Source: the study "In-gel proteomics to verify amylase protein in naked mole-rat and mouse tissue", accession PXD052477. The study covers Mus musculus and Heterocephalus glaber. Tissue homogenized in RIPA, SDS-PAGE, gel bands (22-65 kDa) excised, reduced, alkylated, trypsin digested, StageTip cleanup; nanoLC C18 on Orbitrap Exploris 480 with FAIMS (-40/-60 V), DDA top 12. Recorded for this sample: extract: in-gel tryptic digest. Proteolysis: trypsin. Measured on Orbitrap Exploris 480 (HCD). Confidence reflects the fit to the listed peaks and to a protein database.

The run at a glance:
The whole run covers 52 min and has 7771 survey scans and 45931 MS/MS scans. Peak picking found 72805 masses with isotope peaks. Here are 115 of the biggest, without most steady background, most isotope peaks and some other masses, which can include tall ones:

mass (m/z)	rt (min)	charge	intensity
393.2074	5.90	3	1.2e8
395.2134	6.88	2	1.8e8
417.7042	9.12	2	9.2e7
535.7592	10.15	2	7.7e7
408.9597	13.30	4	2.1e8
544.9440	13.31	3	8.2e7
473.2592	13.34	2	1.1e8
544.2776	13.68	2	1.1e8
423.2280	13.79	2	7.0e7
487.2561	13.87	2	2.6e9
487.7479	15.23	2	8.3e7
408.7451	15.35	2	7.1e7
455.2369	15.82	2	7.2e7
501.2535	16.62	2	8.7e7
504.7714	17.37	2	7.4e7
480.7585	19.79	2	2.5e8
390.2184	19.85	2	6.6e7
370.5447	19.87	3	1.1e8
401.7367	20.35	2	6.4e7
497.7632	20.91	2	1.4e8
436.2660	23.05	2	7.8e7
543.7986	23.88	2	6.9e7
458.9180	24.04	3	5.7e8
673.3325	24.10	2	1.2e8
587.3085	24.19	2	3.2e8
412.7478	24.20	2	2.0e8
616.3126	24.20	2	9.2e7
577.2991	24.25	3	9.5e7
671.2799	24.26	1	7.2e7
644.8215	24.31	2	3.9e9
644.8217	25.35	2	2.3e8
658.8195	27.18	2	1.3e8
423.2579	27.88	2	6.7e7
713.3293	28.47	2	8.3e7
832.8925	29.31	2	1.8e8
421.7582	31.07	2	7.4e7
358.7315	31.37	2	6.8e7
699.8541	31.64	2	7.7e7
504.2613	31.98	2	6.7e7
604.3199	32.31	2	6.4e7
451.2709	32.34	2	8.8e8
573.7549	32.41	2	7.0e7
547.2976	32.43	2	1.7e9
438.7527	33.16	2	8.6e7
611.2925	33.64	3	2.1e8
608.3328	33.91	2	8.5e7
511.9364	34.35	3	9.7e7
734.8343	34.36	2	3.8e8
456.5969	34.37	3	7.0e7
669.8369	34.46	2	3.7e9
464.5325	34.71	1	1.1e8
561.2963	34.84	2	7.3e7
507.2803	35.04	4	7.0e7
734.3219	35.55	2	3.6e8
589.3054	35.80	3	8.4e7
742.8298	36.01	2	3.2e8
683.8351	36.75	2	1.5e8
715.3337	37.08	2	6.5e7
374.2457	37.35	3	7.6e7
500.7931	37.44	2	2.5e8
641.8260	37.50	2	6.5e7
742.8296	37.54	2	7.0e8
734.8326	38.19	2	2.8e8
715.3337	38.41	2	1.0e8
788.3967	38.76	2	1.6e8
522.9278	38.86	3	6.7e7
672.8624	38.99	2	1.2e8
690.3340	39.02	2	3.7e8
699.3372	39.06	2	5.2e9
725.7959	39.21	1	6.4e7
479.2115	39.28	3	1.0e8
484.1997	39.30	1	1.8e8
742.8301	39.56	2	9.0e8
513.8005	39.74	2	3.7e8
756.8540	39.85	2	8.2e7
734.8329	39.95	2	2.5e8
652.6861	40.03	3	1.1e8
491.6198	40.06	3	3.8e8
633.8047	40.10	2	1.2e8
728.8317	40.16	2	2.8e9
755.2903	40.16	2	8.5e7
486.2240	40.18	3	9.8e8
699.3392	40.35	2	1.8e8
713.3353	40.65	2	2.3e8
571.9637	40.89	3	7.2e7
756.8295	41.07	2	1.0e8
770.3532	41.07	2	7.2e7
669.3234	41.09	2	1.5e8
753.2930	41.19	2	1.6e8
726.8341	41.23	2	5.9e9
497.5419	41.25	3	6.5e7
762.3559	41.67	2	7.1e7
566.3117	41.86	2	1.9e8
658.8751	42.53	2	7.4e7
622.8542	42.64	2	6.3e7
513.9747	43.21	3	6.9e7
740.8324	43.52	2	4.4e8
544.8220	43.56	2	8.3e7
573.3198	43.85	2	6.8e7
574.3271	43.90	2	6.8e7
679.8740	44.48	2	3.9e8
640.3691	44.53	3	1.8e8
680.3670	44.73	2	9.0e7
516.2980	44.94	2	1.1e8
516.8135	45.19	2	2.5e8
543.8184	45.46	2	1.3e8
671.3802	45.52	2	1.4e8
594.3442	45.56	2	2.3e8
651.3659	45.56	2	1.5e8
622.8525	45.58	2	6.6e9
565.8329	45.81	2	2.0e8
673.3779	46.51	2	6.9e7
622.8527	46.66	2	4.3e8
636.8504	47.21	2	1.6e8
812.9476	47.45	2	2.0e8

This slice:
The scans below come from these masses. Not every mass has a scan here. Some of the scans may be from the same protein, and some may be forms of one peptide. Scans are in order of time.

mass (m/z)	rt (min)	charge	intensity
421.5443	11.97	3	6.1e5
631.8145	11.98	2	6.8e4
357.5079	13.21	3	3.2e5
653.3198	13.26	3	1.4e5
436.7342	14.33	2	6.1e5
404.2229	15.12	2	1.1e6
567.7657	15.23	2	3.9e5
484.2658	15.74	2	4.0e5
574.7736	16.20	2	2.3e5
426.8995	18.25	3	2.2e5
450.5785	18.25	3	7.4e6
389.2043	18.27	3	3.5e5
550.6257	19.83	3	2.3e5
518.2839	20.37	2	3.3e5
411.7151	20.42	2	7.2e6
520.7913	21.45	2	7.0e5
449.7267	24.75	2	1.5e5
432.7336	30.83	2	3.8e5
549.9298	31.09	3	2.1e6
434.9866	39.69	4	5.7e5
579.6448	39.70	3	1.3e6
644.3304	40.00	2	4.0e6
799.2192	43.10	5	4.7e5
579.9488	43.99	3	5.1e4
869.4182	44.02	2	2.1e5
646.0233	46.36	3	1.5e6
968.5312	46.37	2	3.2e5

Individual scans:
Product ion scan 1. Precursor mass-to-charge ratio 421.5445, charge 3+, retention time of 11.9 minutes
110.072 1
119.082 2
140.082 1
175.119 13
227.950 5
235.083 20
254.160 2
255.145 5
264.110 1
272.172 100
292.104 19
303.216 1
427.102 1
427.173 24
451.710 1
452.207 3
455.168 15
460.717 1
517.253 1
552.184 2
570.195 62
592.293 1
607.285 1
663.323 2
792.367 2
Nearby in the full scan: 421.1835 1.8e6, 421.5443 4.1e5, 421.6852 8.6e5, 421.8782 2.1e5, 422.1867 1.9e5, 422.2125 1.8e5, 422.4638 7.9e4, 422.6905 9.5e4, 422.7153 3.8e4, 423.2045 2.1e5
What each peak is: 303.22: y2, 451.71: y7-H2O++, 452.21: y7-NH3++, 460.72: y7++, 517.25: y8++, 592.29: y4, 663.32: y5, 792.37: y6
Match: TQLQEAC(+57.02)ERK
Probability correct: 0.90
Source protein: Tripartite motif-containing protein 72 (Trim72, A0AAX6PPV2, Heterocephalus glaber)

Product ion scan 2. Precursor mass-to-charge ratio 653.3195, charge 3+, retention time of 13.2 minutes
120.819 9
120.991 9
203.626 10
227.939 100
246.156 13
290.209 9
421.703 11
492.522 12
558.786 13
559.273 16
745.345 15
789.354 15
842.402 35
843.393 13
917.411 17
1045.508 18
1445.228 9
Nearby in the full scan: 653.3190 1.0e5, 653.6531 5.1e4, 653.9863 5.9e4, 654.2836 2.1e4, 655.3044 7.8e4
What each peak is: 246.16: y2, 421.70: y8++, 558.79: b9++, 559.27: b4, 745.35: y7, 789.35: b6, 842.40: y8, 917.41: b7, 1045.51: b8
Match: R(+14.02)VEC(+57.02)TEQKAPPASEDAR
Probability correct: 0.20
Alternatives: RVE(+14.02)C(+57.02)TEQKAPPASEDAR (0.10); RVEC(+57.02)TE(+14.02)QKAPPASEDAR (0.05)
Source protein: Tripartite motif-containing protein 72 (Trim72, A0AAX6PPV2, Heterocephalus glaber), if the peptide is right

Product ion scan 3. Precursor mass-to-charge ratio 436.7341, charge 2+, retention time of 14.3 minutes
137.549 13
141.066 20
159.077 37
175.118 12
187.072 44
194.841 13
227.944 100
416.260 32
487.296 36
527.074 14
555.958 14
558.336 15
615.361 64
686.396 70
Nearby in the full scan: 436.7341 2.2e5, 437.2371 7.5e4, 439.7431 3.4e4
What each peak is: 159.08: a2, 175.12: y1, 187.07: b2, 416.26: y3, 487.30: y4, 558.34: y5, 615.36: y6, 686.40: y7
Match: GEAGAALQR
Probability correct: 0.99
Source protein: Tripartite motif-containing protein 72 (Trim72, A0AAX6PPV2, Heterocephalus glaber)

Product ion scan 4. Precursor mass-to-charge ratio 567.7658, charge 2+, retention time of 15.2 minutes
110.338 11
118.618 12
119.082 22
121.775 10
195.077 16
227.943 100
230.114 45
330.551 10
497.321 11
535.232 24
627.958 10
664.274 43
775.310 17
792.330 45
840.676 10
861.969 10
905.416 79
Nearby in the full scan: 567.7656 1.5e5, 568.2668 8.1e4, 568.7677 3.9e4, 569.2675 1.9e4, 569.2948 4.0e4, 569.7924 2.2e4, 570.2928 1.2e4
What each peak is: 230.11: b2, 535.23: y4, 664.27: y5, 775.31: y6-NH3, 792.33: y6, 905.42: y7
Match: TQLQEAC(+57.02)ER
Probability correct: 0.99
Source protein: Tripartite motif-containing protein 72 (Trim72, A0AAX6PPV2, Heterocephalus glaber)

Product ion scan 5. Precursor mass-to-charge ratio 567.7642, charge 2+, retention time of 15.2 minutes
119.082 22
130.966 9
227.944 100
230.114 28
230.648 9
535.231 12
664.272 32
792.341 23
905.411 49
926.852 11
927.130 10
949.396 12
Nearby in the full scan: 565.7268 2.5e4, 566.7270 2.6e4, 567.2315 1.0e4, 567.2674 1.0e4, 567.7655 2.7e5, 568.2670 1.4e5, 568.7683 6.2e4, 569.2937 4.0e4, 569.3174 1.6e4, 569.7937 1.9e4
The same precursor as scan 4 and at about the same time. Recurring here: scan 4's b2, y4, y5, y6 and y7.
What each peak is: 230.11: b2, 535.23: y4, 664.27: y5, 792.34: y6, 905.41: y7
Match: TQLQEAC(+57.02)ER
Probability correct: 0.99
Source protein: Tripartite motif-containing protein 72 (Trim72, A0AAX6PPV2, Heterocephalus glaber)

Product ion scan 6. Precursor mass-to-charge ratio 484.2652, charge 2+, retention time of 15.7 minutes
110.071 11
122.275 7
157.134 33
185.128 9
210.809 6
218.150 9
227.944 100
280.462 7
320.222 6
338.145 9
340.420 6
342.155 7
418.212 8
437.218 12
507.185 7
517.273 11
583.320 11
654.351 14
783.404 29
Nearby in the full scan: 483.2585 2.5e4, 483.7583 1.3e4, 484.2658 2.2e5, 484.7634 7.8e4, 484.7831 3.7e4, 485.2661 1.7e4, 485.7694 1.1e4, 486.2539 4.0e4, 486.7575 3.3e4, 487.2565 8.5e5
What each peak is: 110.07: immonium H, 157.13: a2, 185.13: b2, 218.15: y2, 338.15: internal-EAH, 583.32: y5, 654.35: y6, 783.40: y7
Match: ALEAHVEAK
Probability correct: 0.99
Source protein: Tripartite motif-containing protein 72 (Trim72, A0AAX6PPV2, Heterocephalus glaber)

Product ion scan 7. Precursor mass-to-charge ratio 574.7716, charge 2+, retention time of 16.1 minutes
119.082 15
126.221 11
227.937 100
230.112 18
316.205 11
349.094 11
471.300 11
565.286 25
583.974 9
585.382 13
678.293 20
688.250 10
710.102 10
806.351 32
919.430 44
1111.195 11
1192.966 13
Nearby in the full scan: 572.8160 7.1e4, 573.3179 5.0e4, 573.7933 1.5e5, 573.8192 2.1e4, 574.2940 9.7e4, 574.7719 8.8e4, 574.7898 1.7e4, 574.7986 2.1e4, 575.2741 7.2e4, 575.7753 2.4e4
What each peak is: 230.11: b2, 678.29: y5, 806.35: y6, 919.43: y7
Match: TQLQEAC(+71.04)ER
Probability correct: 0.35
Source protein: Tripartite motif-containing protein 72 (Trim72, A0AAX6PPV2, Heterocephalus glaber), if the peptide is right

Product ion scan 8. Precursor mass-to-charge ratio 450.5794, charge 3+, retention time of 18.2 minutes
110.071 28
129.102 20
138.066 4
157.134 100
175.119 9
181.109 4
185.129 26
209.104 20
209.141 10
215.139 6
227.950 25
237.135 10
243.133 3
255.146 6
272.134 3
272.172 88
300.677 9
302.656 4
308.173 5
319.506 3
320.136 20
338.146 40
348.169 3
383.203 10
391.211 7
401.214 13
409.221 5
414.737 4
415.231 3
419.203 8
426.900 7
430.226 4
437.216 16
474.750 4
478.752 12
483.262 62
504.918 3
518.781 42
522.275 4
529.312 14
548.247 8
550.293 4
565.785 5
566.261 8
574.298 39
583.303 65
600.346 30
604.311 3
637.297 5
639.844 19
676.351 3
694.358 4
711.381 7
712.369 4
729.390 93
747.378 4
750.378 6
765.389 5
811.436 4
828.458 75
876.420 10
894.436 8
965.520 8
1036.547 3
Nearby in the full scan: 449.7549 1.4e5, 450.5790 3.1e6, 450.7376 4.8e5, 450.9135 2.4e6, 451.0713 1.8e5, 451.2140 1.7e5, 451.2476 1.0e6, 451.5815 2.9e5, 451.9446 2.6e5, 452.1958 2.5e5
Compared with scan 6, this peptide measures about 382.20 Da heavier. Recurring here: that scan's b2. Moved by the same mass: scan 6's y2 to 600.35 (y5 here), y5 to 965.52 (y8 here), y6 to 1036.55 (y9 here).
What each peak is: 110.07: immonium H, 157.13: a2, 175.12: y1, 181.11: internal-AH-CO, 185.13: b2, 209.10: internal-AH, 209.14: internal-HV-CO, 215.14: internal-LE-CO, 237.14: internal-HV, 243.13: internal-LE, 255.15: y2-NH3, 272.17: y2, 300.68: y5++, 308.17: internal-AHV, 320.14: internal-EAH-H2O, 338.15: internal-EAH, 383.20: y3-H2O, 401.21: y3, 414.74: y7++, 426.90: y11+++, 437.22: internal-EAHV, 474.75: y8-NH3++, 483.26: y8++, 518.78: y9++, 529.31: y4, 574.30: y10-H2O++, 583.30: y10++, 600.35: y5, 639.84: y11++, 711.38: y6-H2O, 712.37: y6-NH3, 729.39: y6, 750.38: b7, 811.44: y7-NH3, 828.46: y7, 965.52: y8, 1036.55: y9
Match: ALEAHVEAKEPR
Probability correct: 0.99
Source protein: Tripartite motif-containing protein 72 (Trim72, A0AAX6PPV2, Heterocephalus glaber)

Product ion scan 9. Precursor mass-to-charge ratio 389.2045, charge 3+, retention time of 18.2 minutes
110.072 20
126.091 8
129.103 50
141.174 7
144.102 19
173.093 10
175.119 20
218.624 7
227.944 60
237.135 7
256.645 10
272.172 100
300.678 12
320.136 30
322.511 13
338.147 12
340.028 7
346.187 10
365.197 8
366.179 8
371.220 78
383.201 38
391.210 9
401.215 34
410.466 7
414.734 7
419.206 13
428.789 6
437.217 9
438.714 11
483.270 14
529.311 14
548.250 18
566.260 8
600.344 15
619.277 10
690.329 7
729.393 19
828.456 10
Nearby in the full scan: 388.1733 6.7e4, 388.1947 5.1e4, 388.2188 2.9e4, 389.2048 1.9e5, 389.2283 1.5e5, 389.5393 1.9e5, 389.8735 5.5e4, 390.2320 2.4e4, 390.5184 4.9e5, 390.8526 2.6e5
Against scan 8, this peptide measures about 184.12 Da lighter. The two peak together, so the shorter may have broken off the longer in the ion source. Shared peaks include scan 8's y3, y4, y5, y5++, y6, y7, y7++ and y8++. Moved by the same mass: that scan's b7 to 566.26 (b5 here).
What each peak is: 110.07: immonium H, 173.09: a2, 175.12: y1, 237.14: internal-HV, 256.65: y4-NH3++, 272.17: y2, 300.68: y5++, 320.14: b3-H2O, 322.51: y8+++, 338.15: b3, 365.20: y6++, 366.18: internal-HVE, 383.20: b7++, 401.22: y3, 414.73: y7++, 419.21: b4-H2O, 437.22: b4, 438.71: b8-H2O++, 483.27: y8++, 529.31: y4, 548.25: b5-H2O, 566.26: b5, 600.34: y5, 619.28: b6-H2O, 729.39: y6, 828.46: y7
Match: EAHVEAKEPR
Probability correct: 0.99
Source protein: Tripartite motif-containing protein 72 (Trim72, A0AAX6PPV2, Heterocephalus glaber)

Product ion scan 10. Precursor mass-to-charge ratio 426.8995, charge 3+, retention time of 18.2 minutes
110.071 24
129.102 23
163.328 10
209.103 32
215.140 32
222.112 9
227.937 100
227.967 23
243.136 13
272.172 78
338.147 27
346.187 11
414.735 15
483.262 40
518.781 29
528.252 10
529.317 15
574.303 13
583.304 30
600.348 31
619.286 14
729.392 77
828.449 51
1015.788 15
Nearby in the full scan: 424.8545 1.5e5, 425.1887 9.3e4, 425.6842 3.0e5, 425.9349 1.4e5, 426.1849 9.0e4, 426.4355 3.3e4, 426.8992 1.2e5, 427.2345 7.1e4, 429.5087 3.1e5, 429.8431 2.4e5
Relative to scan 8, the neutral mass is about 71.04 Da lighter. The two peak together, so the shorter may have broken off the longer in the ion source. Shared peaks include that scan's y4, y5, y6, y7, y7++, y8++, y9++ and y10++.
What each peak is: 110.07: immonium H, 209.10: internal-AH, 215.14: a2, 243.14: b2, 272.17: y2, 338.15: internal-EAH, 414.74: y7++, 483.26: y8++, 518.78: y9++, 529.32: y4, 574.30: y10-H2O++, 583.30: y10++, 600.35: y5, 729.39: y6, 828.45: y7
Match: LEAHVEAKEPR
Probability correct: 0.99
Source protein: Tripartite motif-containing protein 72 (Trim72, A0AAX6PPV2, Heterocephalus glaber)

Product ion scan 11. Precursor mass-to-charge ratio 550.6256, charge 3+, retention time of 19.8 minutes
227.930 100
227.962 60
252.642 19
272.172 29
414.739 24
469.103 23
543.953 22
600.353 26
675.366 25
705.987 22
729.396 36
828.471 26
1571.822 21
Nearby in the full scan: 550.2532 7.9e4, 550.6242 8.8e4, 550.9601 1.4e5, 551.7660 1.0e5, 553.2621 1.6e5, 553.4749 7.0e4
Against scan 8, the neutral mass is about 300.14 Da heavier. Recurring here: that scan's y2, y5, y6, y7 and y7++.
What each peak is: 272.17: y2, 414.74: y7++, 600.35: y5, 675.37: y12++, 729.40: y6, 828.47: y7
Match: DGKALEAHVEAKEPR
Probability correct: 0.90
Source protein: Tripartite motif-containing protein 72 (Trim72, A0AAX6PPV2, Heterocephalus glaber)

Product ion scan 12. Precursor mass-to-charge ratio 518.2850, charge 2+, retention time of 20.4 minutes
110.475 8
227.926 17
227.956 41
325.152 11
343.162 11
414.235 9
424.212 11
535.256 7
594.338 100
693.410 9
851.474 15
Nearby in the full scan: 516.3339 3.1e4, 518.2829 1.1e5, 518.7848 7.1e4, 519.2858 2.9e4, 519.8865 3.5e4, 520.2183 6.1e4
What each peak is: 325.15: b4-H2O, 343.16: b4, 424.21: b5-H2O, 594.34: y6, 693.41: y7, 851.47: y9
Match: SPGTVPGPAPR
Probability correct: 0.90
Source protein: LOW QUALITY PROTEIN: uncharacterized protein C15orf52 homolog (CUNH15orf52, A0AAX6RPR2, Heterocephalus glaber)

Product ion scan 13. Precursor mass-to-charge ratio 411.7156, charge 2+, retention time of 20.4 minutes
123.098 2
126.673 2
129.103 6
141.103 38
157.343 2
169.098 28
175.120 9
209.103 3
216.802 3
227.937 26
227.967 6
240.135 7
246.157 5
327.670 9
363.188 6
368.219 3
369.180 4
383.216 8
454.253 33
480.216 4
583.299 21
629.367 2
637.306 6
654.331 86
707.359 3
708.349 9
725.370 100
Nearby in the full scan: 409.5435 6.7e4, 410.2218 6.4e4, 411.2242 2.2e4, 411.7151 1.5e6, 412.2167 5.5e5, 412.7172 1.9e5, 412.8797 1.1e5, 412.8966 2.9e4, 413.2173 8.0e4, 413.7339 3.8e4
What each peak is: 141.10: a2, 169.10: b2, 175.12: y1, 209.10: internal-AH, 240.14: b3, 246.16: y2, 327.67: y6++, 363.19: y7++, 369.18: b4, 383.22: y3, 454.25: y4, 583.30: y5, 637.31: y6-NH3, 654.33: y6, 707.36: y7-H2O, 708.35: y7-NH3, 725.37: y7
Match: PAAEAHAR
Probability correct: 0.99
Source protein: Tripartite motif-containing protein 72 (Trim72, A0AAX6PPV2, Heterocephalus glaber)

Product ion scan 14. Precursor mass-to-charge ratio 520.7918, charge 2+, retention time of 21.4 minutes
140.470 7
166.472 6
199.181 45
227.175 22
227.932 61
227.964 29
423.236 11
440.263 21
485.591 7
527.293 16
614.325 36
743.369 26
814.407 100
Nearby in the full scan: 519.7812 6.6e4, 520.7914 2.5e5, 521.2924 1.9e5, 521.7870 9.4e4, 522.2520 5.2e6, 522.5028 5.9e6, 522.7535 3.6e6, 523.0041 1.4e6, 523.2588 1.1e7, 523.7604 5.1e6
What each peak is: 199.18: a2, 227.18: b2, 423.24: y4-NH3, 440.26: y4, 527.29: y5, 614.33: y6, 743.37: y7, 814.41: y8
Match: ILAESSPPAR
Probability correct: 0.99
Source protein: Tripartite motif-containing protein 72 (Trim72, A0AAX6PPV2, Heterocephalus glaber)

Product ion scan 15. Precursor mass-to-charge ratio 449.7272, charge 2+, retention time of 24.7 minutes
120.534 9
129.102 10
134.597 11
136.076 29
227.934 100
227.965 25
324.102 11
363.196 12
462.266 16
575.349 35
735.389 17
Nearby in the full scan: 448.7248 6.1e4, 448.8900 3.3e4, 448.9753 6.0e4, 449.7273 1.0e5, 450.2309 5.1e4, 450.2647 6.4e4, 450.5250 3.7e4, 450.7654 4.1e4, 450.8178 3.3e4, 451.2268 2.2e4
What each peak is: 136.08: immonium Y, 324.10: b2, 363.20: y3, 462.27: y4, 575.35: y5, 735.39: y6
Match: YC(+57.02)LVTSR
Probability correct: 0.99
Source protein: Tripartite motif-containing protein 72 (Trim72, A0AAX6PPV2, Heterocephalus glaber)

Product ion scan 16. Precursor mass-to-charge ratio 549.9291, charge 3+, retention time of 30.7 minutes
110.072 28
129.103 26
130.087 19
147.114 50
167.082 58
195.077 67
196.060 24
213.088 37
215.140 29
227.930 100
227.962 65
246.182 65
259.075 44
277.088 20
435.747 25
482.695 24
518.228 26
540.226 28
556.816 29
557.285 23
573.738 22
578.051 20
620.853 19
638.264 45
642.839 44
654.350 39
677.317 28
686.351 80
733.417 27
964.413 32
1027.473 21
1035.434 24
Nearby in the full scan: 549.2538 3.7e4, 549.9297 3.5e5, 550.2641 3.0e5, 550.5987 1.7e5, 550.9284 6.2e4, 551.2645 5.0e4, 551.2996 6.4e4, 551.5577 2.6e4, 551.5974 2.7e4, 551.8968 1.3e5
What each peak is: 110.07: immonium H, 129.10: y1-H2O, 130.09: y1-NH3, 147.11: y1, 213.09: b2-CH4SO, 246.18: y2, 259.08: b2-H2O, 277.09: b2, 435.75: y8++, 556.82: y10++, 642.84: y12++, 654.35: y13-CH4SO++, 686.35: y13++, 733.42: y7
Match: EM(+15.99)SGDLEHGM(+15.99)LAVVK
Probability correct: 0.99
Source protein: Annexin (Anxa11, A0AAX6SZX6, Heterocephalus glaber)

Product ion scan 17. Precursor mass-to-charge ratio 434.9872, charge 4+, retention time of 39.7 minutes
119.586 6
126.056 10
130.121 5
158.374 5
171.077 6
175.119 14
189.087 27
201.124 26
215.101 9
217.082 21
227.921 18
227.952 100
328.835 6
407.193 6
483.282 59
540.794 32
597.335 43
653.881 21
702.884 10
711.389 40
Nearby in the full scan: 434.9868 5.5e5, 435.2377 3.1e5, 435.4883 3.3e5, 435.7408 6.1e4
What each peak is: 175.12: y1, 189.09: a2, 215.10: internal-VD, 217.08: b2, 483.28: y7++, 540.79: y8++, 597.34: y9++, 653.88: y10++, 702.88: y11-NH3++, 711.39: y11++
Match: SEVDLLDIRTEYKR
Probability correct: 0.99
Source protein: Annexin (Anxa11, A0AAX6SZX6, Heterocephalus glaber)

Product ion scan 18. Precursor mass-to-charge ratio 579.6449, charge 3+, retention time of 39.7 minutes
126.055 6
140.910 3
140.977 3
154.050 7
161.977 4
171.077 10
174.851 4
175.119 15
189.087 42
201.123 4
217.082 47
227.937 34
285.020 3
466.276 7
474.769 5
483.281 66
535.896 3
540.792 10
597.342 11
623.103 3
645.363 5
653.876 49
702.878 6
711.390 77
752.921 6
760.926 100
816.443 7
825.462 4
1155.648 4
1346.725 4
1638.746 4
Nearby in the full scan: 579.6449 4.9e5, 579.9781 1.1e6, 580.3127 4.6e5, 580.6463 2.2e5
Same neutral mass as scan 17, in a different charge state and at about the same time. The peaks in common include that scan's b2, y1, y7++, y8++, y9++, y10++ and y11++.
What each peak is: 175.12: y1, 189.09: a2, 217.08: b2, 466.28: y3, 474.77: y7-NH3++, 483.28: y7++, 540.79: y8++, 597.34: y9++, 645.36: y10-NH3++, 653.88: y10++, 702.88: y11-NH3++, 711.39: y11++, 760.93: y12++, 816.44: y13-H2O++
Match: SEVDLLDIRTEYKR
Probability correct: 0.99
Source protein: Annexin (Anxa11, A0AAX6SZX6, Heterocephalus glaber)

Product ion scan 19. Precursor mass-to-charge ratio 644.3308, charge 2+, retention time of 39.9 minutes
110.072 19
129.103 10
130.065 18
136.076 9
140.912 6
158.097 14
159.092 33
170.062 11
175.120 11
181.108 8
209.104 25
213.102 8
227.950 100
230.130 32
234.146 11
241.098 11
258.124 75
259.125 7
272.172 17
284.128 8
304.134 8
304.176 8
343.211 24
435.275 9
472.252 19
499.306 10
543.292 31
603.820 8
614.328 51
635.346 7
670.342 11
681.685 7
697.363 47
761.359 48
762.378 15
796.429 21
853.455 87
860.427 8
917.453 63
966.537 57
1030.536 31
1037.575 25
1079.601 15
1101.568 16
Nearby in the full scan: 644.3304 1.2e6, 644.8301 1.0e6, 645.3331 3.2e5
What each peak is: 159.09: immonium W, 175.12: y1, 230.13: a2, 258.12: b2, 272.17: y2, 304.13: internal-GVM(+15.99), 343.21: y3, 472.25: y4, 543.29: y5, 614.33: y6, 697.36: y7-CH4SO, 761.36: y7, 796.43: y8-CH4SO, 853.46: y9-CH4SO, 860.43: y8, 917.45: y9, 966.54: y10-CH4SO, 1030.54: y10, 1037.58: y11-CH4SO, 1101.57: y11
Match: WALGVM(+15.99)AAEAPR
Probability correct: 0.99
Source protein: Tripartite motif-containing protein 72 (Trim72, A0AAX6PPV2, Heterocephalus glaber)

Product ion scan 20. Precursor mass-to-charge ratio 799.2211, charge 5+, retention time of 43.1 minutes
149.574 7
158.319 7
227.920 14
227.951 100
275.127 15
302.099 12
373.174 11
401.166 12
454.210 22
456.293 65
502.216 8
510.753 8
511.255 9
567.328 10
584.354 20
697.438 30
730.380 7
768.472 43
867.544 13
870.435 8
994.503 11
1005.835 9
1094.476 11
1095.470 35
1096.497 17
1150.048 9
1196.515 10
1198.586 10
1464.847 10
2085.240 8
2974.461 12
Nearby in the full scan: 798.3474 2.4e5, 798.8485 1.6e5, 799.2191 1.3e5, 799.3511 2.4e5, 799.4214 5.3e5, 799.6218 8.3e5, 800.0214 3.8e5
What each peak is: 275.13: b2, 373.17: internal-GDVT, 454.21: b8++, 456.29: y4, 510.75: b9++, 511.26: b9++ isotope, 567.33: y5-NH3, 584.35: y5, 697.44: y6, 768.47: y7, 867.54: y8, 1198.59: b21++
Match: HHAAYVNNLNATEEKYQEALVKGDVTTQVALQPALR
Probability correct: 0.90
Source protein: Superoxide dismutase (Sod2, G5BC70, Heterocephalus glaber)

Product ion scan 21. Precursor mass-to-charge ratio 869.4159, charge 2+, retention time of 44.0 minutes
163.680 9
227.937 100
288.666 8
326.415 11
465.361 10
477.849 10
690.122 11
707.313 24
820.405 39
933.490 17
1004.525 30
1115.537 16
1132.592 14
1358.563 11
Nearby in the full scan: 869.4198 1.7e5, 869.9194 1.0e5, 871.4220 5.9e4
What each peak is: 707.31: y6, 820.41: y7, 933.49: y8, 1004.53: y9, 1132.59: y10
Match: GFGTNEQAIIDC(+57.02)LGSR
Probability correct: 0.90
Source protein: Annexin (Anxa11, A0AAX6SZX6, Heterocephalus glaber)

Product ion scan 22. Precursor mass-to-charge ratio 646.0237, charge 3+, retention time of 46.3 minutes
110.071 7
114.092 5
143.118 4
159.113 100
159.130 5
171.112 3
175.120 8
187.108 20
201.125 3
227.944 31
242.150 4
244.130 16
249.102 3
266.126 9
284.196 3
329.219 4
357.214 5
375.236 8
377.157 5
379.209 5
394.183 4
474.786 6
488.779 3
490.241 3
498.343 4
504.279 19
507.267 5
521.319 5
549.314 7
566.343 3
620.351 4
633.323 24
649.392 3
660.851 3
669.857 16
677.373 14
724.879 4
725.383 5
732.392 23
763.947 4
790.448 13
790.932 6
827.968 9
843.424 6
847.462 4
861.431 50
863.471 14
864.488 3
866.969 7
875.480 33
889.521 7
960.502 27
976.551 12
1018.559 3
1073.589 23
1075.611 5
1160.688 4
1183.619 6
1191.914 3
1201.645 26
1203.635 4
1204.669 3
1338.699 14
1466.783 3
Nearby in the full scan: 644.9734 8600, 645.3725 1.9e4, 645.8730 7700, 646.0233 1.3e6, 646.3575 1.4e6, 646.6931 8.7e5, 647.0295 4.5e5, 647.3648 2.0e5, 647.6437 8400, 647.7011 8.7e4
What each peak is: 110.07: immonium H, 143.12: internal-GL-CO, 159.11: a2, 171.11: internal-GL, 175.12: y1, 187.11: b2, 201.13: internal-TV, 242.15: internal-LQ, 244.13: b3, 266.13: internal-QH, 284.20: internal-GLL, 329.22: a4, 357.21: b4, 375.24: y3, 379.21: internal-LQH, 394.18: internal-QHQ, 488.78: b9++, 504.28: y4, 507.27: internal-LQHQ, 633.32: y5, 660.85: y11-H2O++, 669.86: y11++, 724.88: y12-H2O++, 725.38: y12-H2O++ isotope, 732.39: y6, 843.42: y7-H2O, 861.43: y7, 863.47: b8, 866.97: y15-NH3++, 875.48: y15++, 960.50: y8, 976.55: b9, 1073.59: y9, 1075.61: b10, 1183.62: y10-H2O, 1201.65: y10, 1204.67: b11, 1338.70: y11, 1466.78: y12
Match: SVGLLQHQLVEVEETVR
Probability correct: 0.99
Source protein: Tripartite motif-containing protein 72 (Trim72, A0AAX6PPV2, Heterocephalus glaber)

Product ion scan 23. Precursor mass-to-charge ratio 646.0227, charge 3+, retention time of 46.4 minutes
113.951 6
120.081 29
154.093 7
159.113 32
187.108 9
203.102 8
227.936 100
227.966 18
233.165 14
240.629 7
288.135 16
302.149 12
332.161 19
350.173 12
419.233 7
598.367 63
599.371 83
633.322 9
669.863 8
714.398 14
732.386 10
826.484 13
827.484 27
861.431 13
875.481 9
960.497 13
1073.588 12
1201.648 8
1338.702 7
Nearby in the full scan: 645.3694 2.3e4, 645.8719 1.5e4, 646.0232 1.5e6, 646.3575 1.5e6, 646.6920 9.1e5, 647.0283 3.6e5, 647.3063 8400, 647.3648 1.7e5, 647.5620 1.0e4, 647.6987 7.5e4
The same precursor as scan 22 and at about the same time. Recurring here: that scan's y6, y7, y8, y9, y10, y11, y11++ and y15++.
What each peak is: 159.11: a2, 187.11: b2, 598.37: b6, 633.32: y5, 669.86: y11++, 732.39: y6, 861.43: y7, 875.48: y15++, 960.50: y8, 1073.59: y9, 1201.65: y10, 1338.70: y11
Match: SVGLLQHQLVEVEETVR
Probability correct: 0.99
Source protein: Tripartite motif-containing protein 72 (Trim72, A0AAX6PPV2, Heterocephalus glaber)

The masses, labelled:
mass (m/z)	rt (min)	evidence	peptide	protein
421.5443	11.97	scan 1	TQLQEAC(+57.02)ERK	Trim72
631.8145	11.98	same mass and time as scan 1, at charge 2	TQLQEAC(+57.02)ERK	Trim72
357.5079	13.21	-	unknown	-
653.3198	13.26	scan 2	R(+14.02)VEC(+57.02)TEQKAPPASEDAR (only a guess)	Trim72, if the peptide is right
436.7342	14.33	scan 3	GEAGAALQR	Trim72
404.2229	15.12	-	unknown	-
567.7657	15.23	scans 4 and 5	TQLQEAC(+57.02)ER	Trim72
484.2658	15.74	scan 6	ALEAHVEAK	Trim72
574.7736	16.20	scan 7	TQLQEAC(+71.04)ER (only a guess)	Trim72, if the peptide is right
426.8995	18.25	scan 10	LEAHVEAKEPR	Trim72
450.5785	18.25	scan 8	ALEAHVEAKEPR	Trim72
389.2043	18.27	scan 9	EAHVEAKEPR	Trim72
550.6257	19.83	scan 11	DGKALEAHVEAKEPR	Trim72
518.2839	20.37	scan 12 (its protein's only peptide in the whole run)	SPGTVPGPAPR	CUNH15orf52 (rests on one peptide)
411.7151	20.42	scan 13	PAAEAHAR	Trim72
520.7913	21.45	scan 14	ILAESSPPAR	Trim72
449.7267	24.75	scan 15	YC(+57.02)LVTSR	Trim72
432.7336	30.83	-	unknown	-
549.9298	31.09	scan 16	EM(+15.99)SGDLEHGM(+15.99)LAVVK	Anxa11
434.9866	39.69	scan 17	SEVDLLDIRTEYKR	Anxa11
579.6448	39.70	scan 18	SEVDLLDIRTEYKR	Anxa11
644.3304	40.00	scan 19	WALGVM(+15.99)AAEAPR	Trim72
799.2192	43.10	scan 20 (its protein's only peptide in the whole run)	HHAAYVNNLNATEEKYQEALVKGDVTTQVALQPALR	Sod2 (rests on one peptide)
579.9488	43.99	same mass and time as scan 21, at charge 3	GFGTNEQAIIDC(+57.02)LGSR	Anxa11
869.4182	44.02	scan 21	GFGTNEQAIIDC(+57.02)LGSR	Anxa11
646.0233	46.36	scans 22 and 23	SVGLLQHQLVEVEETVR	Trim72
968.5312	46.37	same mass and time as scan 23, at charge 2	SVGLLQHQLVEVEETVR	Trim72

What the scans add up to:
- Scans 1, 3, 4, 5, 6, 8, 9, 10, 11, 13, 14, 15, 19, 22 and 23: 13 peptides of Tripartite motif-containing protein 72 (Trim72, A0AAX6PPV2, Heterocephalus glaber). These scans cover residues 121-128, 138-147, 150-166, 199-207, 241-247, 251-260, 357-368 and 387-401 of its 477 residues. Scans 2 and 7 may belong here too.
- Scans 16, 17, 18 and 21: 3 peptides of Annexin (Anxa11, A0AAX6SZX6, Heterocephalus glaber). These scans cover residues 196-211, 394-408 and 443-456 of its 486 residues.